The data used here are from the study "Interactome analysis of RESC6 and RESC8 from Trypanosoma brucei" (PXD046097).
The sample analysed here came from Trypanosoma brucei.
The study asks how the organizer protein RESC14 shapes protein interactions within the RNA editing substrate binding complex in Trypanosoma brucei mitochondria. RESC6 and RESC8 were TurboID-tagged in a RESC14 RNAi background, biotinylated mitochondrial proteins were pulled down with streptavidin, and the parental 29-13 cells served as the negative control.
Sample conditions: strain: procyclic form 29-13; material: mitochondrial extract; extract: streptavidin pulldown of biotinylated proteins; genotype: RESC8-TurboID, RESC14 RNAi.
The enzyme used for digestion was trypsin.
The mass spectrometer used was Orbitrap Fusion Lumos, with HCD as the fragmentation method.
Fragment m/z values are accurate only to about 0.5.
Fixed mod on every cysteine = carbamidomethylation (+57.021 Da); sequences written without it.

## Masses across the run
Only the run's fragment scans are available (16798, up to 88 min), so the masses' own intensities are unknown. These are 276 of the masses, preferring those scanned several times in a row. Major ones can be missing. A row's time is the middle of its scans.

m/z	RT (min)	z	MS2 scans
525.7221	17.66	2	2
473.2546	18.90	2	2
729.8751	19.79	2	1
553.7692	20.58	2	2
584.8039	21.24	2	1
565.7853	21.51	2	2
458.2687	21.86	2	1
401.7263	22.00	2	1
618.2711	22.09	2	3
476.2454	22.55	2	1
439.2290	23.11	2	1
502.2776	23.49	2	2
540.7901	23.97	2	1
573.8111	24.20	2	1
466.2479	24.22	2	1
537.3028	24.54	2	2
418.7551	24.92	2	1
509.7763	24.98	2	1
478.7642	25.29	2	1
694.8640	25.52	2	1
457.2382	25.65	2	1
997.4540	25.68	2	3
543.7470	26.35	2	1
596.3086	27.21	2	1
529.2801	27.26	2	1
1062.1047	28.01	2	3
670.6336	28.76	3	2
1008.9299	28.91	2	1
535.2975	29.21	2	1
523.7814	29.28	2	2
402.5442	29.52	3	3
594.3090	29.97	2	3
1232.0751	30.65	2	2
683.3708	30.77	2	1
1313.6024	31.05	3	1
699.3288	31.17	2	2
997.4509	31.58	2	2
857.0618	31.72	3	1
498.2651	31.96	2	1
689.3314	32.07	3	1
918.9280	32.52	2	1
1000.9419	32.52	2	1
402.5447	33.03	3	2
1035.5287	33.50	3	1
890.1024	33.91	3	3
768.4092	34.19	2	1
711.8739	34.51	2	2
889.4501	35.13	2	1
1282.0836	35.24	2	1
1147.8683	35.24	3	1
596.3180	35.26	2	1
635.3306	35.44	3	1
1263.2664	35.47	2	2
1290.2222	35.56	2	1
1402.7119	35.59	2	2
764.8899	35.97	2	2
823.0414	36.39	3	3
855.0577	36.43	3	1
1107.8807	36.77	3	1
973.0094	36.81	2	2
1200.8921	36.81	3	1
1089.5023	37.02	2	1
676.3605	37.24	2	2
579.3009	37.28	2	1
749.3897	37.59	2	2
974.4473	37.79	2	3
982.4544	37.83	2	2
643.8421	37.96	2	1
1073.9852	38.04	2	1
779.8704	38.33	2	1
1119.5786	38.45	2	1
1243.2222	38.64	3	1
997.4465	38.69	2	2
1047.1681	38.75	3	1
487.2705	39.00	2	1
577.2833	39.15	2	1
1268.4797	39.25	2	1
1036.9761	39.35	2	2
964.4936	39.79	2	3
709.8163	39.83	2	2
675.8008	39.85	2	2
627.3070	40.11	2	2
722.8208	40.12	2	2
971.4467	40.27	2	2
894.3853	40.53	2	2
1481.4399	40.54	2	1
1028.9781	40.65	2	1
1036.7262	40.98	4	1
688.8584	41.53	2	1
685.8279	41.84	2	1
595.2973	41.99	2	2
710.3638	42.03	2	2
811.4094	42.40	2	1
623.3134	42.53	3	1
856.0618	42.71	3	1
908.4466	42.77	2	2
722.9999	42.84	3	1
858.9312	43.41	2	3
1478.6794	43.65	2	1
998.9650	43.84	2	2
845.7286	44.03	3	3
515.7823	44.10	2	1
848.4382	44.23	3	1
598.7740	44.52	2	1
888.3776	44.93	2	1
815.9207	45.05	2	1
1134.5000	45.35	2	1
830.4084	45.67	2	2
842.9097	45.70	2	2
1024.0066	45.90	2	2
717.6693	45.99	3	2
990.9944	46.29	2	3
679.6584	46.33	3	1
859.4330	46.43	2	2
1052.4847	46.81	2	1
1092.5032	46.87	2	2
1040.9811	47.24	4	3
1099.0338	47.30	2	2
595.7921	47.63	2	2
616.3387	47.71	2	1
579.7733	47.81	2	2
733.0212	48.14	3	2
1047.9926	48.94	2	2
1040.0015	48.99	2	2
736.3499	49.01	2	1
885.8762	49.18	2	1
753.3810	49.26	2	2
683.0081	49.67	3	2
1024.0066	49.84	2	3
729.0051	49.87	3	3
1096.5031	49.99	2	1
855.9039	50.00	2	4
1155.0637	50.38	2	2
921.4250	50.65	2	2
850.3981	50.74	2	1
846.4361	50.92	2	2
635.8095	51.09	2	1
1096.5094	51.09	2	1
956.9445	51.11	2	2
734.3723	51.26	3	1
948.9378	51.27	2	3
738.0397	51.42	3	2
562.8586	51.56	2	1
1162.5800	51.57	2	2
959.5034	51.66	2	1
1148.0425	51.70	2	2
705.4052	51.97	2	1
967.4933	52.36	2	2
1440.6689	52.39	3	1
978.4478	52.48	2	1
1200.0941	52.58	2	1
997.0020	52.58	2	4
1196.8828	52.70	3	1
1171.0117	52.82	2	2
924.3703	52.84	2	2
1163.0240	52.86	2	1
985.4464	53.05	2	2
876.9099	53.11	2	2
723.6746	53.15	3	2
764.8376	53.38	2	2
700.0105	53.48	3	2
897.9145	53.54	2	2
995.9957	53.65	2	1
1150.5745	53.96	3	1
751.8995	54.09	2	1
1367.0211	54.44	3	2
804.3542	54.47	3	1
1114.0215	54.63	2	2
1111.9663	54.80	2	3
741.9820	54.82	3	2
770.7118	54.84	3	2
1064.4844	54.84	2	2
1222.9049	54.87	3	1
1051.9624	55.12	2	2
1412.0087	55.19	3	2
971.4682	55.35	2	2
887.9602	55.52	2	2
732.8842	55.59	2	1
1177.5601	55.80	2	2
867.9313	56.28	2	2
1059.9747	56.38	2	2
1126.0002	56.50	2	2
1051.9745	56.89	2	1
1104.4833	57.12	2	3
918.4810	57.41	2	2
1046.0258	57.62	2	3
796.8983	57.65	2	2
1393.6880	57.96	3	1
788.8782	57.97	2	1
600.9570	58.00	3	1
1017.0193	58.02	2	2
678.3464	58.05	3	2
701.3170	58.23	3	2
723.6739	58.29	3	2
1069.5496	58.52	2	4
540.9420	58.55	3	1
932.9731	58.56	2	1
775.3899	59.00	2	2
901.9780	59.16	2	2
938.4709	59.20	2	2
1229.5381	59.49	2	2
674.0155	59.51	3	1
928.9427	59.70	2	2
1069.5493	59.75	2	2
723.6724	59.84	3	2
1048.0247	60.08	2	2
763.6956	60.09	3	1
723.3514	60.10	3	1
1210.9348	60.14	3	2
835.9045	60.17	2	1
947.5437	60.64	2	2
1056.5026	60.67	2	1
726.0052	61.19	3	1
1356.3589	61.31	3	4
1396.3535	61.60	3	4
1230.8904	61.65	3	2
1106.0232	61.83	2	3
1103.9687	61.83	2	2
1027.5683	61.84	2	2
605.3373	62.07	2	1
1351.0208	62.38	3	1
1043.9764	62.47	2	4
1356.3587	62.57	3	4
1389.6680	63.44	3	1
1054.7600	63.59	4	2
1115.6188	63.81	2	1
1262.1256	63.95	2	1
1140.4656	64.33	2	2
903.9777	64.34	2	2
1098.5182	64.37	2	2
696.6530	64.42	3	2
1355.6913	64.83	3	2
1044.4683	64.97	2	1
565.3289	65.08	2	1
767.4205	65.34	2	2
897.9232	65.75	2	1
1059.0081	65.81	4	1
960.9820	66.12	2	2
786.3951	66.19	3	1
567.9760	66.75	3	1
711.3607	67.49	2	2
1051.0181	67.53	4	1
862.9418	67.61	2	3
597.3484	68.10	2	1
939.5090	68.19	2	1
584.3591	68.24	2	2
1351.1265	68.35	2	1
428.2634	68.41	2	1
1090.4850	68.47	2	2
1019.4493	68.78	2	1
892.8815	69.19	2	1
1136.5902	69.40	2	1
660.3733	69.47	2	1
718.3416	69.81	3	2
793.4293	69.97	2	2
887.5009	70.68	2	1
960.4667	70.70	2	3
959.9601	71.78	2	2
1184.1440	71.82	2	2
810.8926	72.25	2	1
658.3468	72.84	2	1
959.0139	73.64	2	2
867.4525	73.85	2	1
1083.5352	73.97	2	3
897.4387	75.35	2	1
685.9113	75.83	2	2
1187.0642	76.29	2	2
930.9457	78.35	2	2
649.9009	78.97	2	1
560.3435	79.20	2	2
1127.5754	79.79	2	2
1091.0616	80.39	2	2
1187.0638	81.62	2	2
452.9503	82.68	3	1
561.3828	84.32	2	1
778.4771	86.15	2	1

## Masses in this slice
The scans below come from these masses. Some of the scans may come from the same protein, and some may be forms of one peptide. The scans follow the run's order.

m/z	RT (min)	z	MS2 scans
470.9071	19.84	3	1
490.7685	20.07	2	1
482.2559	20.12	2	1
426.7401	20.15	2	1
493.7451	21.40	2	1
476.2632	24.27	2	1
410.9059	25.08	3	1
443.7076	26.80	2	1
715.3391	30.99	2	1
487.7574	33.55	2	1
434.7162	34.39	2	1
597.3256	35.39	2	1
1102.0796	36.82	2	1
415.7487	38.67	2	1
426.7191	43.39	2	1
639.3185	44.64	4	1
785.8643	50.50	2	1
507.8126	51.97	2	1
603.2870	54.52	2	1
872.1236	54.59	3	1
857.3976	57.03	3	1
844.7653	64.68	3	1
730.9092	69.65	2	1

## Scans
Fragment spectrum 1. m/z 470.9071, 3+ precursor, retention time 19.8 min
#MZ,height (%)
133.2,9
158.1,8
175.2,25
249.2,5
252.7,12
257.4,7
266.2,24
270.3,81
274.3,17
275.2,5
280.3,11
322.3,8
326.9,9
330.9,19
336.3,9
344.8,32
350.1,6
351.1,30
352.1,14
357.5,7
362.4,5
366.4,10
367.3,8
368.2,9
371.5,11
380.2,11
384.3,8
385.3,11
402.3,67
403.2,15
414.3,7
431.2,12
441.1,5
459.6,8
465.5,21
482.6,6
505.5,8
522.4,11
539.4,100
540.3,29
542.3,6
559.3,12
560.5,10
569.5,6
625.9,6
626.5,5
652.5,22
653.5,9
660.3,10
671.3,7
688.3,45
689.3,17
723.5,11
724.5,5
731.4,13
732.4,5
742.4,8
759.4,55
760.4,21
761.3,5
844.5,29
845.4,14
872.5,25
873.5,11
Putative peptide: CNRQEAIHQVR
Conf.: almost certain, 99%
Fragment ions:
y1	175.2
y2	274.3
y3	402.3
y4	539.4
y4²⁺	270.3
y5	652.5
y5²⁺	326.9
y6	723.5
y6²⁺	362.4
y10²⁺	625.9
b3	431.2
b4	559.3
b4²⁺	280.3
b5	688.3
b5²⁺	344.8
b6	759.4
b7	872.5
b8²⁺	505.5
y1-NH3	158.1
y3-H2O	384.3
y3-NH3	385.3
y4-NH3	522.4
b4-NH3	542.3
b5-NH3	671.3
b6-NH3	742.4
b6-H2O²⁺	371.5
a1	133.2
b6²⁺ or b9³⁺	380.2
y4 13C	540.3
y5 13C	653.5
b5 13C	689.3
y6 13C	724.5
b6 13C	760.4
b7 13C	873.5

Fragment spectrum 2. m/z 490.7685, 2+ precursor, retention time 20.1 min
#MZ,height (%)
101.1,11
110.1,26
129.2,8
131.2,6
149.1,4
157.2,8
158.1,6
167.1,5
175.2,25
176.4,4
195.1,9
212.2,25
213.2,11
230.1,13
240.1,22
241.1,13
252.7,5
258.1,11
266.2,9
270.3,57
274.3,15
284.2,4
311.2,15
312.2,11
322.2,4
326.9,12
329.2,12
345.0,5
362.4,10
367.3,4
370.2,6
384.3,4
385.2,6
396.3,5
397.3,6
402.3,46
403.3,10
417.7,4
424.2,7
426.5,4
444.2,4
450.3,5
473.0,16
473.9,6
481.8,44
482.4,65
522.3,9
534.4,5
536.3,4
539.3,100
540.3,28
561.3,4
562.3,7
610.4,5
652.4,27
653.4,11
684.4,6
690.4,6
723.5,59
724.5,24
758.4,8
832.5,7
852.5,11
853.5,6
Relative to scan 1, the neutral mass is about 430.18 Da lighter. Recurring here: that scan's y2, y3, y4, y4²⁺, y5, y5²⁺, y6 and y6²⁺. Shifted by that mass: scan 1's b5 to 258.1 (b2 here), b6 to 329.2 (b3 here).
Putative peptide: QEAIHQVR
Conf.: almost certain, 99%
Fragment ions:
y1	175.2
y2	274.3
y3	402.3
y4	539.3
y4²⁺	270.3
y5	652.4
y5²⁺	326.9
y6	723.5
y6²⁺	362.4
y7	852.5
b2	258.1
b3	329.2
y1-H2O	157.2
y3-H2O	384.3
y3-NH3	385.2
y4-NH3	522.3
b2-H2O	240.1
b3-H2O	311.2
b4-H2O	424.2
b5-H2O	561.3
b5-NH3	562.3
b6-NH3	690.4
a1	101.1
a2	230.1
p-H2O²⁺	481.8
imm H	110.1
y3 13C	403.3
y4 13C	540.3
y5 13C	653.4
y6 13C	724.5
y7 13C	853.5

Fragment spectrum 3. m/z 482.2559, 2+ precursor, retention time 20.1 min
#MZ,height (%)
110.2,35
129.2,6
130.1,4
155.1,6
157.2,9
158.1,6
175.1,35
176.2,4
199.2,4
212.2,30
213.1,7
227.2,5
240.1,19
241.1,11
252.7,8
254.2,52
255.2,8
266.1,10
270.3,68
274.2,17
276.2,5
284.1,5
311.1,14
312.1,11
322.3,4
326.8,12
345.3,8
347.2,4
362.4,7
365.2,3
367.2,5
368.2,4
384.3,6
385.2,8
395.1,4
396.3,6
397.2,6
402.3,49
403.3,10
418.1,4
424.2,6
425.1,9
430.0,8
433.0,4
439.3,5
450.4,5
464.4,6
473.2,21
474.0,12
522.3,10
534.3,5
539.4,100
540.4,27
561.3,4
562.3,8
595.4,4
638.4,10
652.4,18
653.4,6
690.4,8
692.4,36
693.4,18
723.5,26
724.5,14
Against scan 2, this peptide measures about 17.03 Da lighter. The peaks in common include that scan's y1, y2, y3, y4, y4²⁺, y5, y5²⁺ and y6. Moved by the same mass: scan 2's b2 to 241.1, b3 to 312.1.
Putative peptide: [Gln->pyro-Glu]-QEAIHQVR
Conf.: almost certain, 99%
Fragment ions:
y1	175.1
y2	274.2
y3	402.3
y4	539.4
y4²⁺	270.3
y5	652.4
y5²⁺	326.8
y6	723.5
b2	241.1
b3	312.1
b5	562.3
b6	690.4
y1-H2O	157.2
y3-H2O	384.3
y3-NH3	385.2
y4-NH3	522.3
a3	284.1
a4	397.2
a5	534.3
p-H2O²⁺	473.2
imm H	110.2
y3 13C	403.3
y4 13C	540.4
y5 13C	653.4
y6 13C	724.5

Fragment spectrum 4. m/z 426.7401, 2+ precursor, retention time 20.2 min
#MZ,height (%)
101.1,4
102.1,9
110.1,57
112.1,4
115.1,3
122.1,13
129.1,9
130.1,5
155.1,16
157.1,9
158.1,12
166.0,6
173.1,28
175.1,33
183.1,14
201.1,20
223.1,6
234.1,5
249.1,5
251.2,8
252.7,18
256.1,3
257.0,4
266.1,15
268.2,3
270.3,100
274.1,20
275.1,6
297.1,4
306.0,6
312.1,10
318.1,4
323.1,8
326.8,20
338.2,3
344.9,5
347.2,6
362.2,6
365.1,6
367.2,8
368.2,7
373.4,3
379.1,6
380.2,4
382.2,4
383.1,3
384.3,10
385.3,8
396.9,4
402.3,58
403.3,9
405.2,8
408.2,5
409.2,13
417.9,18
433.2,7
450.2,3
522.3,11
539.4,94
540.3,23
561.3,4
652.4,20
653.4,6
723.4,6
Compared with scan 2, this peptide measures about 128.06 Da lighter. Recurring here: that scan's y2, y3, y4, y4²⁺, y5, y5²⁺, y6 and y6²⁺. Shifted by that mass: scan 2's b3 to 201.1 (b2 here).
Putative peptide: EAIHQVR
Conf.: almost certain, 99%
Fragment ions:
y1	175.1
y2	274.1
y3	402.3
y4	539.4
y4²⁺	270.3
y5	652.4
y5²⁺	326.8
y6	723.4
y6²⁺	362.2
b2	201.1
y1-H2O	157.1
y1-NH3	158.1
y3-H2O	384.3
y4-NH3	522.3
b2-H2O	183.1
b4-H2O	433.2
b5-H2O	561.3
a1	102.1
a2	173.1
p-H2O²⁺	417.9
imm H	110.1
y3 13C	403.3
y4 13C	540.3
y5 13C	653.4

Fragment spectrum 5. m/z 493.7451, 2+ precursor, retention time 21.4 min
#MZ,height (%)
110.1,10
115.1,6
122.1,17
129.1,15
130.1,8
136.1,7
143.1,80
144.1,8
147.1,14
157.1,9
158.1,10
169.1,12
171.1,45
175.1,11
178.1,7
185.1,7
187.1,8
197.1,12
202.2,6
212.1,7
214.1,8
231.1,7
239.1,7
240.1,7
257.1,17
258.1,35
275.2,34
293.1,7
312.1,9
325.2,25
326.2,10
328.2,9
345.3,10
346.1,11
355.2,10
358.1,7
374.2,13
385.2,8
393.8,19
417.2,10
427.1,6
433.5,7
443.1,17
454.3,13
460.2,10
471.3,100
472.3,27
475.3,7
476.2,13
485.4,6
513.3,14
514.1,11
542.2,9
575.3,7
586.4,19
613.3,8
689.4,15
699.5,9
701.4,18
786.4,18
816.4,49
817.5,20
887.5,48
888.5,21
Putative peptide: VADDDPVQK
Conf.: almost certain, 99%
Fragment ions:
y1	147.1
y2	275.2
y3	374.2
y4	471.3
y5	586.4
y6	701.4
y7	816.4
y8	887.5
b2	171.1
b6	613.3
y1-H2O	129.1
y2-H2O	257.1
y4-NH3	454.3
a2	143.1
a3	258.1
y4 13C	472.3
y7 13C	817.5
y8 13C	888.5

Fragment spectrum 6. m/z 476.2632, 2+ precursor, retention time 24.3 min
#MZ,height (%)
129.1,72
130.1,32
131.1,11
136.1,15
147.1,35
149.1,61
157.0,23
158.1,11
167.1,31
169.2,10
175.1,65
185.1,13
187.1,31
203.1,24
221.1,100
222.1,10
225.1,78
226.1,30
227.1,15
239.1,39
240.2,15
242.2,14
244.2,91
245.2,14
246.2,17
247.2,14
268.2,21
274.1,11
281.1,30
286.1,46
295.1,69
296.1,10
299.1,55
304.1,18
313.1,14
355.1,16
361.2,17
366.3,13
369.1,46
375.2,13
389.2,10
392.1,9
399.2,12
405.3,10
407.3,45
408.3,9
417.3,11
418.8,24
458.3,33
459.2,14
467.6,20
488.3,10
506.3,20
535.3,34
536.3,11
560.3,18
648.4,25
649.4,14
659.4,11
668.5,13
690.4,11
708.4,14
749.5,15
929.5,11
Putative peptide: DSTIKYPK
Conf.: almost certain, 99%
Fragment ions:
y1	147.1
y2	244.2
y3	407.3
y4	535.3
y4²⁺	268.2
y5	648.4
y6	749.5
y6²⁺	375.2
y7²⁺	418.8
b2	203.1
b3	304.1
b4	417.3
b6	708.4
y1-H2O	129.1
b2-H2O	185.1
b3-H2O	286.1
b4-H2O	399.2
b6-H2O	690.4
a2	175.1
y3-H2O or a4	389.2
imm Y	136.1
y3 13C	408.3
y4 13C	536.3
y5 13C	649.4

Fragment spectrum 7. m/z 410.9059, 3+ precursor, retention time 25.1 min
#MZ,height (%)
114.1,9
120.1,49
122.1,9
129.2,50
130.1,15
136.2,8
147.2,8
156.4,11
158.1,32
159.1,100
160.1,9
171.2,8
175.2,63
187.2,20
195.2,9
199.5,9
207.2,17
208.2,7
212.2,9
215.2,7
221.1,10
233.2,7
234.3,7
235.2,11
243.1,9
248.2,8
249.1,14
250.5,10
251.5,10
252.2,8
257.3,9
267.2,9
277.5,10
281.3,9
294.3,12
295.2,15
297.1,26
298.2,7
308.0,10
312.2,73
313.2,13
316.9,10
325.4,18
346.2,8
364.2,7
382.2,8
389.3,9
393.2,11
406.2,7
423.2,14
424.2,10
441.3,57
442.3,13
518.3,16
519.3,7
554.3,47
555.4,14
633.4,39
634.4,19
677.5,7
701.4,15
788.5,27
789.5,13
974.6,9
Putative peptide: KKSVSFLEHR
Conf.: almost certain, 99%
Fragment ions:
y1	175.2
y2	312.2
y3	441.3
y4	554.3
y5	701.4
y6	788.5
y8	974.6
b2	257.3
b2²⁺	129.2
b6	677.5
y1-NH3	158.1
y2-NH3	295.2
y3-H2O	423.2
imm F	120.1
y3 13C	442.3
y4 13C	555.4
y6 13C	789.5

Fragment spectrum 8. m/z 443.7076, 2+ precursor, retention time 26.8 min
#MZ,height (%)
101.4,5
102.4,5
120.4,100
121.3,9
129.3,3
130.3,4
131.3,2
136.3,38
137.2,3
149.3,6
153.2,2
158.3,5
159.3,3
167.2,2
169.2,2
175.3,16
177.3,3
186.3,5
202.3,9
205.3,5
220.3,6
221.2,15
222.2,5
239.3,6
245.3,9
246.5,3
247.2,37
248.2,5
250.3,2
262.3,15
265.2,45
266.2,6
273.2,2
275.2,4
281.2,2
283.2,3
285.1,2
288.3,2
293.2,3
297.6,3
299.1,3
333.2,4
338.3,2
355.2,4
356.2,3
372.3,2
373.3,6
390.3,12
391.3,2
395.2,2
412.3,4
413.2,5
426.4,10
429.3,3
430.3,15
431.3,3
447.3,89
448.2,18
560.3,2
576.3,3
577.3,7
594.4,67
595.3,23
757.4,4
Putative peptide: EYFGQSR
Conf.: almost certain, 99%
Fragment ions:
y1	175.3
y2	262.3
y3	390.3
y4	447.3
y5	594.4
y6	757.4
b2	293.2
y1-NH3	158.3
y2-NH3	245.3
y3-H2O	372.3
y3-NH3	373.3
y4-H2O	429.3
y4-NH3	430.3
y5-H2O	576.3
b2-H2O	275.2
a2	265.2
a3	412.3
imm F	120.4
imm Y	136.3
y3 13C	391.3
y4-NH3 13C	431.3
y4 13C	448.2
y5 13C	595.3

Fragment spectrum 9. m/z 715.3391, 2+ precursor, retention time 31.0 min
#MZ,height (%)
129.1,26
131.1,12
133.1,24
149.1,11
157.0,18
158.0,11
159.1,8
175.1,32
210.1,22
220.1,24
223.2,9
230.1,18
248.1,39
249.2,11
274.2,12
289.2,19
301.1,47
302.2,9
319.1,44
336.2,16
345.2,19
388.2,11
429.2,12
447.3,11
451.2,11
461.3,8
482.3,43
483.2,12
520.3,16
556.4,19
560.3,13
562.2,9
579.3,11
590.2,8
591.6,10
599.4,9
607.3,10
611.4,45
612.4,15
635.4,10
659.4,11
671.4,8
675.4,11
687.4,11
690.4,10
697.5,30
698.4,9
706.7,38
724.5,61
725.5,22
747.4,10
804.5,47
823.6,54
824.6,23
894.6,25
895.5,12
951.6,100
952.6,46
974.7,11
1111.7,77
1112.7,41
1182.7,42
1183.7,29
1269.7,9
Putative peptide: CSACGAVIEHAVR
Conf.: almost certain, 99%
Fragment ions:
y1	175.1
y2	274.2
y3	345.2
y4	482.3
y5	611.4
y6	724.5
y7	823.6
y8	894.6
y9	951.6
y10	1111.7
y10²⁺	556.4
y11	1182.7
y12	1269.7
y12²⁺	635.4
b2	248.1
b3	319.1
b6	607.3
b2-H2O	230.1
b3-H2O	301.1
b4-H2O	461.3
b6-NH3	590.2
a1	133.1
a2	220.1
a4	451.2
p-H2O²⁺	706.7
y4 13C	483.2
y5 13C	612.4
y6 13C	725.5
y7 13C	824.6
y8 13C	895.5
y9 13C	952.6
y10 13C	1112.7
y11 13C	1183.7

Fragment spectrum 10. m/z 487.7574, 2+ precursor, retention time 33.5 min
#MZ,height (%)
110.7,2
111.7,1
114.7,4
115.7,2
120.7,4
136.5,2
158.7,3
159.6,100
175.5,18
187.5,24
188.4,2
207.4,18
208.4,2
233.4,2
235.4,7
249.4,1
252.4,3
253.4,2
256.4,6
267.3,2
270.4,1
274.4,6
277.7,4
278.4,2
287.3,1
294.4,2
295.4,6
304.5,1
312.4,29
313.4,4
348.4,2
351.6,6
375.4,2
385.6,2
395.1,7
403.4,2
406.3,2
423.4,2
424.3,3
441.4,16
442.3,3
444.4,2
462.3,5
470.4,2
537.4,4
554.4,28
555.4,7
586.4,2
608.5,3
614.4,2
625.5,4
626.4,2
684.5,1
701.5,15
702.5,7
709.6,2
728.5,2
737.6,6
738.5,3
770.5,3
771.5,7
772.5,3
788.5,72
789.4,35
Relative to scan 7, the neutral mass is about 256.20 Da lighter. Shared peaks include scan 7's y1, y2, y3, y4, y5 and y6.
Putative peptide: SVSFLEHR
Conf.: almost certain, 99%
Fragment ions:
y1	175.5
y2	312.4
y3	441.4
y4	554.4
y5	701.5
y6	788.5
b3	274.4
y3-H2O	423.4
y3-NH3	424.3
y4-NH3	537.4
y6-H2O	770.5
y6-NH3	771.5
b3-H2O	256.4
y3 13C	442.3
y4 13C	555.4
y5 13C	702.5
y6-NH3 13C	772.5
y6 13C	789.4

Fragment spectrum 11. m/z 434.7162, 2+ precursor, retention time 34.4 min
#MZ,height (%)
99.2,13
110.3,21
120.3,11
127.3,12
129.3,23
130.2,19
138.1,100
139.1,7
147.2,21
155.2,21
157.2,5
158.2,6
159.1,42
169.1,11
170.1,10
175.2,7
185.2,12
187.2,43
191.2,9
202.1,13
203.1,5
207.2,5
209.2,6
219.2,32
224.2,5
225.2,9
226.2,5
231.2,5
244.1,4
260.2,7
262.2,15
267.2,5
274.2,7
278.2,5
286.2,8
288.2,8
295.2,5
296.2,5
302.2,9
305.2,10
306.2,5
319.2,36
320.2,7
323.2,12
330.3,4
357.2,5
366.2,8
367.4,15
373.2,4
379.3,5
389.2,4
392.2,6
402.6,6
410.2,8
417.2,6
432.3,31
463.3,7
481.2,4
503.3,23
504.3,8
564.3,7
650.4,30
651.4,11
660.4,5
Putative peptide: AM[Oxidation]FALGDK
Conf.: almost certain, 99%
Fragment ions:
y1	147.2
y2	262.2
y3	319.2
y4	432.3
y5	503.3
y6	650.4
b2	219.2
b3	366.2
y3-NH3	302.2
a2	191.2
y5 13C	504.3
y6 13C	651.4

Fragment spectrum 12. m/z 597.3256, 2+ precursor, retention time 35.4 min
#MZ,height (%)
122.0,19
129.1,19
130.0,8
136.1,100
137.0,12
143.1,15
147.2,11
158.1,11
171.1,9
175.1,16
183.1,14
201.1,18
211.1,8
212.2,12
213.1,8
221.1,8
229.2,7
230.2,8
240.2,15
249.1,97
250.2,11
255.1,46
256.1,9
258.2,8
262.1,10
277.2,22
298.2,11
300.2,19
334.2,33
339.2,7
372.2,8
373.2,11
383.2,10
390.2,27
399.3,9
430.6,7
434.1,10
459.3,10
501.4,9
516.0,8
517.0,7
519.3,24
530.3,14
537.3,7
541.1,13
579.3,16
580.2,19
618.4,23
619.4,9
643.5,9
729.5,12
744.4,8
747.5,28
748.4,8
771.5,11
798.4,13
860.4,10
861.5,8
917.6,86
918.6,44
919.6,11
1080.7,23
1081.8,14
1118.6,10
Putative peptide: LYGLEVEKDK
Conf.: almost certain, 99%
Fragment ions:
y1	147.2
y2	262.1
y3	390.2
y4	519.3
y5	618.4
y6	747.5
y7	860.4
y8	917.6
y8²⁺	459.3
y9	1080.7
y9²⁺	541.1
b2	277.2
b3	334.2
y1-H2O	129.1
y3-H2O	372.2
a2	249.1
imm Y	136.1
y5 13C	619.4
y6 13C	748.4
y8 13C	918.6
y9 13C	1081.8

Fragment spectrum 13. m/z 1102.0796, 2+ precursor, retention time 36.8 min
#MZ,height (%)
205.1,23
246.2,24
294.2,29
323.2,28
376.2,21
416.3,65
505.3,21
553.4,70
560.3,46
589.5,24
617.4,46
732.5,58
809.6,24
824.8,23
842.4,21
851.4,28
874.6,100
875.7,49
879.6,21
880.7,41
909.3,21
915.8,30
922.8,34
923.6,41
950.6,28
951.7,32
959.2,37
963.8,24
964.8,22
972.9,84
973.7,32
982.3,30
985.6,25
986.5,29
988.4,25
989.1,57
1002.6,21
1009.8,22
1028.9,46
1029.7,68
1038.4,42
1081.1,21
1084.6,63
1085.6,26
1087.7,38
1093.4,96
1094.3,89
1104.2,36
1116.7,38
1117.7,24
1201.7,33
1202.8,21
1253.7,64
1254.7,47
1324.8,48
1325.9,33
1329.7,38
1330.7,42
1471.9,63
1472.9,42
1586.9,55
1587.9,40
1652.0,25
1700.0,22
Putative peptide: KVFEIDFAHNQPSHHGVIK
Conf.: almost certain, 99%
Fragment ions:
y4	416.3
y5	553.4
y8	874.6
y9	1002.6
y10	1116.7
y11	1253.7
y12	1324.8
y13	1471.9
y14	1586.9
y15	1700.0
y17²⁺	988.4
y18²⁺	1038.4
b5	617.4
b6	732.5
b7	879.6
b8	950.6
b9	1087.7
b10	1201.7
b11	1329.7
y9-NH3	985.6
a5	589.5
p-H2O²⁺	1093.4
y8 13C	875.7
y10 13C	1117.7
b10 13C	1202.8
y11 13C	1254.7
y12 13C	1325.9
y13 13C	1472.9
y14 13C	1587.9

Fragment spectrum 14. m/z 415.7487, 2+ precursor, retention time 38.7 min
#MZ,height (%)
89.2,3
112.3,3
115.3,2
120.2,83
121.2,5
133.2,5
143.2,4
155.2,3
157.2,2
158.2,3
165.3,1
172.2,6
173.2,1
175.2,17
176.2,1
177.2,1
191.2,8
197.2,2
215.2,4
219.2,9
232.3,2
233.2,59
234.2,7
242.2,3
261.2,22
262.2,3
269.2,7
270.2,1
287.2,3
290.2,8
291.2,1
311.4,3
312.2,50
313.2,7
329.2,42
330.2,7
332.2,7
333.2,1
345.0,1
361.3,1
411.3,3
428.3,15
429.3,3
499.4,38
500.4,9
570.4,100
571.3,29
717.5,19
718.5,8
Putative peptide: LFAAVPGR
Conf.: almost certain, 99%
Fragment ions:
y1	175.2
y3	329.2
y4	428.3
y5	499.4
y6	570.4
y7	717.5
b2	261.2
b3	332.2
y1-H2O	157.2
y1-NH3	158.2
y2-NH3	215.2
y3-NH3	312.2
y4-NH3	411.3
a2	233.2
imm F	120.2
y4 13C	429.3
y5 13C	500.4
y6 13C	571.3
y7 13C	718.5

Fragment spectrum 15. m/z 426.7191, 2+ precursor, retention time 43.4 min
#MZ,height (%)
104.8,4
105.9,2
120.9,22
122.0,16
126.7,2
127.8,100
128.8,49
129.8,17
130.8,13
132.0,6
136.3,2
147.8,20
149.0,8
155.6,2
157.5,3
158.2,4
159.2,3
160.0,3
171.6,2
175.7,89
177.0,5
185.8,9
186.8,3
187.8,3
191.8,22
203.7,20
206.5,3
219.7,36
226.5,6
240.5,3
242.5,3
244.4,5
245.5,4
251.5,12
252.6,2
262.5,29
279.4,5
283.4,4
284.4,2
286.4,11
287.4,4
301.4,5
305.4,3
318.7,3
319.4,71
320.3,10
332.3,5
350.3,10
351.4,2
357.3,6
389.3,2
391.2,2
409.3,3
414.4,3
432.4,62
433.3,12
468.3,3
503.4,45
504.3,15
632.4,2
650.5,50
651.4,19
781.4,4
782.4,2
Compared with scan 11, the neutral mass is about 15.99 Da lighter. The peaks in common include that scan's y3, y4, y5 and y6. Moved by the same mass: that scan's b3 to 350.3.
Putative peptide: AMFALGDK
Conf.: almost certain, 99%
Fragment ions:
y3	319.4
y4	432.4
y5	503.4
y6	650.5
b3	350.3
y4-H2O	414.4
y6-H2O	632.4
b3-H2O	332.3
b3 13C	351.4
y4 13C	433.3
y5 13C	504.3
y6 13C	651.4

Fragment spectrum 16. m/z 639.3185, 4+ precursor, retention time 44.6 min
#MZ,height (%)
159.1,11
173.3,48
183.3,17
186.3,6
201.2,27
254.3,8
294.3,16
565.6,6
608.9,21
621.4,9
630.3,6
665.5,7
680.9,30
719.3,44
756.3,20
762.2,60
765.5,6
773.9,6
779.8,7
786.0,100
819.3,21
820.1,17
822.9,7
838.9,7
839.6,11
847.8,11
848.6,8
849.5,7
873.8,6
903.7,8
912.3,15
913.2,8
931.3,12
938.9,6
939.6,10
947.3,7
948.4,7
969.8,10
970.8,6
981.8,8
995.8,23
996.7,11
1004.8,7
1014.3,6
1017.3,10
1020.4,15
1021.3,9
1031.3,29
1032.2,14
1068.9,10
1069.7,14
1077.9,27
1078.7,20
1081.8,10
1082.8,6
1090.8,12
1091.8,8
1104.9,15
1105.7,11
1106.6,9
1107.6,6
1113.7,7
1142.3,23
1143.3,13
Putative peptide: VTAEDTDEGFRPTSGRVEEIAFK
Conf.: highly likely, 90%
Fragment ions:
y2	294.3
y15²⁺	847.8
y15³⁺	565.6
y16²⁺	912.3
y17²⁺	969.8
y18²⁺	1020.4
y19²⁺	1077.9
y20²⁺	1142.3
b3-H2O	254.3
a2	173.3
y3²⁺ or b2-H2O	183.3
b2 or b4²⁺	201.2
y14²⁺ or y22³⁺	819.3

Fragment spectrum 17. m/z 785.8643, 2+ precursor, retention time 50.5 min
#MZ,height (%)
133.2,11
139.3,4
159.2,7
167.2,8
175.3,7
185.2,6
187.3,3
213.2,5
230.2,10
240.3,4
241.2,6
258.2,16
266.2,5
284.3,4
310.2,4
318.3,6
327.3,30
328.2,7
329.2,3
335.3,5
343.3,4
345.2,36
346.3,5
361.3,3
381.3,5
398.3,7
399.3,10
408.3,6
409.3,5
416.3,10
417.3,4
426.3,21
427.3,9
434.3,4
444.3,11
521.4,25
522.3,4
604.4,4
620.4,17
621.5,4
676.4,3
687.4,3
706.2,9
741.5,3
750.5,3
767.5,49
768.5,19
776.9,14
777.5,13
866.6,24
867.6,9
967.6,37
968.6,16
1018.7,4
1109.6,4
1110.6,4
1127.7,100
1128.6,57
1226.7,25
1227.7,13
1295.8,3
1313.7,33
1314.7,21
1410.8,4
Putative peptide: CPSVCTVFVSVCR
Conf.: almost certain, 99%
Fragment ions:
y1	175.3
y2	335.3
y3	434.3
y4	521.4
y5	620.4
y6	767.5
y7	866.6
y8	967.6
y9	1127.7
y10	1226.7
y11	1313.7
y12	1410.8
y12²⁺	706.2
b2	258.2
b3	345.2
b4	444.3
b5	604.4
y2-NH3	318.3
y6-NH3	750.5
y11-H2O	1295.8
b2-H2O	240.3
b2-NH3	241.2
b3-H2O	327.3
b4-H2O	426.3
b6-H2O	687.4
a1	133.2
a2	230.2
a4 or y3-H2O	416.3
p-H2O²⁺	776.9
y4 13C	522.3
y5 13C	621.5
y6 13C	768.5
y7 13C	867.6
y8 13C	968.6
y9 13C	1128.6
y10 13C	1227.7
y11 13C	1314.7

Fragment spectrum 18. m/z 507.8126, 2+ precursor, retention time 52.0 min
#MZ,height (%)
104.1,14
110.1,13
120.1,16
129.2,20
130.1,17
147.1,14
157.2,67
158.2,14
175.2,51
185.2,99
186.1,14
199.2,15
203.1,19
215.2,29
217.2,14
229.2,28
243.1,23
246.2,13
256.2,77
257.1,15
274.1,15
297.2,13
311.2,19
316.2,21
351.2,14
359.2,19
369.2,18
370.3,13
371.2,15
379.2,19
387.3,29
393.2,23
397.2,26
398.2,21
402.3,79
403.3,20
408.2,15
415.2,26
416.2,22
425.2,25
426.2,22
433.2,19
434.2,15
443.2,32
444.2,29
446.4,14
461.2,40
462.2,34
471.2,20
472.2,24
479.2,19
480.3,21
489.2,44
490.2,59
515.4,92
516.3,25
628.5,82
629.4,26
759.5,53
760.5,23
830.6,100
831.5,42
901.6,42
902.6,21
Putative peptide: LAAMILGVAR
Conf.: almost certain, 99%
Fragment ions:
y1	175.2
y2	246.2
y4	402.3
y5	515.4
y6	628.5
y7	759.5
y8	830.6
y9	901.6
b2	185.2
b3	256.2
b4	387.3
y2-NH3	229.2
b4-H2O	369.2
a2	157.2
a4	359.2
imm M	104.1
y4 13C	403.3
y5 13C	516.3
y6 13C	629.4
y7 13C	760.5
y8 13C	831.5
y9 13C	902.6

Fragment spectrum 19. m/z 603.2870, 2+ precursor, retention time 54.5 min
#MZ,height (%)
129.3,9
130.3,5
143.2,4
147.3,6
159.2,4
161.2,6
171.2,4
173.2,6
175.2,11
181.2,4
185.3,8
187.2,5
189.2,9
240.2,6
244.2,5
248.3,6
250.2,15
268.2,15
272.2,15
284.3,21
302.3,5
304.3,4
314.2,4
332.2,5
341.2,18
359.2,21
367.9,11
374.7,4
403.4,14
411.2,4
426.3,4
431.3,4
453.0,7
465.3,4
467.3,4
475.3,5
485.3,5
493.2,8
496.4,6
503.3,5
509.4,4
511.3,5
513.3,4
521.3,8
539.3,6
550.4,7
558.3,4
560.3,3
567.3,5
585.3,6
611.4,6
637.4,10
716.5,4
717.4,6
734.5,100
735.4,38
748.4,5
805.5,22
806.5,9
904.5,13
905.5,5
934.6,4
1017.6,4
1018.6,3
Putative peptide: [Gln->pyro-Glu]-QCSLPSFVER
Conf.: almost certain, 99%
Fragment ions:
y1	175.2
y2	304.3
y3	403.4
y4	550.4
y5	637.4
y6	734.5
y6²⁺	367.9
y8	934.6
b2	272.2
b3	359.2
y6-H2O	716.5
y6-NH3	717.4
b3-H2O	341.2
a2	244.2
y6 13C	735.4

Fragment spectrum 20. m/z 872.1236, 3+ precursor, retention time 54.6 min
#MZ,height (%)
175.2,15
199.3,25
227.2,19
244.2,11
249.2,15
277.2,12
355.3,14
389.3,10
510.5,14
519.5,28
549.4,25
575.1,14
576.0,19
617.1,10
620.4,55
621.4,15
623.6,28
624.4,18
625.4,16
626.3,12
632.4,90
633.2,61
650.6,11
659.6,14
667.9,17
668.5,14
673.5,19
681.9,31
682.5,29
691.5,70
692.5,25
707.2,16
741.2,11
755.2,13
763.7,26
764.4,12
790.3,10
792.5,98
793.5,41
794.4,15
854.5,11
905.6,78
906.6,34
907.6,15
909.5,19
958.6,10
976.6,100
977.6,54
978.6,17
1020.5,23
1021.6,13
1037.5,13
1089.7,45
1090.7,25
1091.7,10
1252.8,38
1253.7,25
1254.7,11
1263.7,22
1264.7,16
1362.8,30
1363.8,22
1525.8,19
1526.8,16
Putative peptide: ILQSAQHNQQDVYIALTAACTLR
Conf.: almost certain, 99%
Fragment ions:
y1	175.2
y3	389.3
y4	549.4
y5	620.4
y6	691.5
y7	792.5
y8	905.6
y9	976.6
y10	1089.7
y11	1252.8
b2	227.2
b3	355.3
b9	1020.5
b10²⁺	575.1
b11	1263.7
b11²⁺	632.4
b12	1362.8
b12²⁺	681.9
b13	1525.8
b13²⁺	763.7
y9-H2O	958.6
a2	199.3
y5 13C	621.4
y6 13C	692.5
y7 13C	793.5
y8 13C	906.6
y9 13C	977.6
b9 13C	1021.6
y10 13C	1090.7
y11 13C	1253.7
b11 13C	1264.7
b12 13C	1363.8
b13 13C	1526.8

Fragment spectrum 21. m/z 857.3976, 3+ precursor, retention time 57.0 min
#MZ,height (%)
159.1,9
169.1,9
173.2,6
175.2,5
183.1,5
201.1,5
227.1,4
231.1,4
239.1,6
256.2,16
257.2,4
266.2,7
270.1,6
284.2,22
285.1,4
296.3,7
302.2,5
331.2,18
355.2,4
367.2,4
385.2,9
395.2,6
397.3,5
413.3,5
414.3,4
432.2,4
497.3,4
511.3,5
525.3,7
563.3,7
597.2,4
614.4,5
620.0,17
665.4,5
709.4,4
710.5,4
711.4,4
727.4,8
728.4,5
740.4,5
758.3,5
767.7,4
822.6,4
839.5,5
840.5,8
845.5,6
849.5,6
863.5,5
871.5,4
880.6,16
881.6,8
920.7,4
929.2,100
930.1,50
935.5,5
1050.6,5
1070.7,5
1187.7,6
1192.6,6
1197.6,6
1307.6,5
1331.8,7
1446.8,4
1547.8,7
Putative peptide: EATEPWPPELLDAADKEDQMER
Conf.: almost certain, 99%
Fragment ions:
y1	175.2
y4	563.3
y7	935.5
y8	1050.6
y10	1192.6
y11	1307.6
y15²⁺	880.6
y16²⁺	929.2
y16³⁺	620.0
y18²⁺	1070.7
b2	201.1
b3	302.2
b2-H2O	183.1
b3-H2O	284.2
b4-H2O	413.3
a2	173.2
imm W	159.1

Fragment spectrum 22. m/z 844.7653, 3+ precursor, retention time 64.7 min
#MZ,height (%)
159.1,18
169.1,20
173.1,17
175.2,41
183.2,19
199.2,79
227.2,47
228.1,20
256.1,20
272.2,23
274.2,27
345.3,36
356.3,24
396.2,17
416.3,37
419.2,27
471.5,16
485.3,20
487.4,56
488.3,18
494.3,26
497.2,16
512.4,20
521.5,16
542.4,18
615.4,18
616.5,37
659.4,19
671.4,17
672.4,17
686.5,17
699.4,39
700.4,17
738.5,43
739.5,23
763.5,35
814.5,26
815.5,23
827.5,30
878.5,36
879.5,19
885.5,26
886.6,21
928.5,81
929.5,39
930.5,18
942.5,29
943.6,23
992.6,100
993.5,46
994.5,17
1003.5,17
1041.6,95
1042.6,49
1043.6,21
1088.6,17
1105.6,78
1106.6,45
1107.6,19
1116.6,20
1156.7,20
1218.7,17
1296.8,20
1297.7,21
Putative peptide: IIEEGPVFGVDASIINDM[Oxidation]EAAAVR
Conf.: almost certain, 99%
Fragment ions:
y1	175.2
y2	274.2
y3	345.3
y4	416.3
y5	487.4
y6	616.5
y7	763.5
y8	878.5
y9	992.6
y10	1105.6
y11	1218.7
b2	227.2
b3	356.3
b4	485.3
b5	542.4
b7	738.5
b9	942.5
b10	1041.6
b10²⁺	521.5
b11	1156.7
b13-H2O	1296.8
a2	199.2
b8 or b17²⁺	885.5
y5 13C	488.3
b7 13C	739.5
y8 13C	879.5
y9 13C	993.5
b10 13C	1042.6
y10 13C	1106.6

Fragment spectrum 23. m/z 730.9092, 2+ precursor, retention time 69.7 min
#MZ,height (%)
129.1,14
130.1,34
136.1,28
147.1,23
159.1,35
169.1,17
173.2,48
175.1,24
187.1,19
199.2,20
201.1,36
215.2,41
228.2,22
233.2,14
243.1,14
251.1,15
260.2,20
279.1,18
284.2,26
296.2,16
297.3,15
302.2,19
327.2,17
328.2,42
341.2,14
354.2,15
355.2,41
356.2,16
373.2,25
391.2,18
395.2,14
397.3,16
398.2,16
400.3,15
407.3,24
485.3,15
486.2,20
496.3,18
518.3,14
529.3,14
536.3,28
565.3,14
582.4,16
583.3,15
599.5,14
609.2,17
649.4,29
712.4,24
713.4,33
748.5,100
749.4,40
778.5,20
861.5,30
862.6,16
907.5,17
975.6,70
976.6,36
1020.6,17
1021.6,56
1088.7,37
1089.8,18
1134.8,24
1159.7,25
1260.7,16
Putative peptide: SLTALNLPFISER
Conf.: almost certain, 99%
Fragment ions:
y1	175.1
y3	391.2
y6	748.5
y7	861.5
y8	975.6
y9	1088.7
y10	1159.7
y11	1260.7
b2	201.1
b3	302.2
b5	486.2
b7	713.4
b3-H2O	284.2
b4-H2O	355.2
b6-H2O	582.4
a2	173.2
b4 or y3-H2O	373.2
y6 13C	749.4
y7 13C	862.6
y8 13C	976.6
y9 13C	1089.8

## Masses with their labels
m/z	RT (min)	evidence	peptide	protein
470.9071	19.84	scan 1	CNRQEAIHQVR	Tb08.10K10.720
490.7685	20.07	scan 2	QEAIHQVR	Tb08.10K10.720
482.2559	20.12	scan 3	[Gln->pyro-Glu]-QEAIHQVR	Tb08.10K10.720
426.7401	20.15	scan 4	EAIHQVR	Tb08.10K10.720
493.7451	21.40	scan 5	VADDDPVQK	DUF3456 domain-containing protein (Q385Q0)
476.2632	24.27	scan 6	DSTIKYPK	Tb08.10K10.720
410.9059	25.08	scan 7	KKSVSFLEHR	Tb08.10K10.720
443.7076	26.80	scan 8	EYFGQSR	Tb08.10K10.720
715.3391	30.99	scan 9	CSACGAVIEHAVR	DUF3456 domain-containing protein (Q385Q0)
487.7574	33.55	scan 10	SVSFLEHR	Tb08.10K10.720
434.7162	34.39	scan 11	AM[Oxidation]FALGDK	Tb08.10K10.720
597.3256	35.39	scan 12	LYGLEVEKDK	DUF3456 domain-containing protein (Q385Q0)
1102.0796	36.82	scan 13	KVFEIDFAHNQPSHHGVIK	Tb08.10K10.720
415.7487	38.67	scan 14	LFAAVPGR	Tb08.10K10.720
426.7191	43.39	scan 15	AMFALGDK	Tb08.10K10.720
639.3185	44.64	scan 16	VTAEDTDEGFRPTSGRVEEIAFK	Tb08.10K10.720
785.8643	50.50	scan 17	CPSVCTVFVSVCR	Tb08.10K10.720
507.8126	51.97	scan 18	LAAMILGVAR	DUF3456 domain-containing protein (Q385Q0)
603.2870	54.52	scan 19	[Gln->pyro-Glu]-QCSLPSFVER	Tb08.10K10.720
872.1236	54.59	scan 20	ILQSAQHNQQDVYIALTAACTLR	Tb08.10K10.720
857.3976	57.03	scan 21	EATEPWPPELLDAADKEDQMER	Tb08.10K10.720
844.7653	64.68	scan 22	IIEEGPVFGVDASIINDM[Oxidation]EAAAVR	Tb08.10K10.720
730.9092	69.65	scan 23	SLTALNLPFISER	Tb08.10K10.720

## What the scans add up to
- Scans 1, 2, 3, 4, 6, 7, 8, 10, 11, 13, 14, 15, 16, 17, 19, 20, 21, 22 and 23: 17 peptides of Acetyl-CoA carboxylase, putative (Tb08.10K10.720, Q57YR7). These scans cover residues 150-157, 294-317, 417-439, 528-550, 665-672, 742-763, 811-823, 857-867, 875-893, 937-946, 996-1002, 1082-1094, 1193-1202 and 1244-1251 of its 2181 residues.
- Scans 5, 9, 12 and 18: 4 peptides of DUF3456 domain-containing protein (Tb11.02.2840, Q385Q0). These scans cover residues 47-55, 71-83, 128-137 and 178-187 of its 250 residues.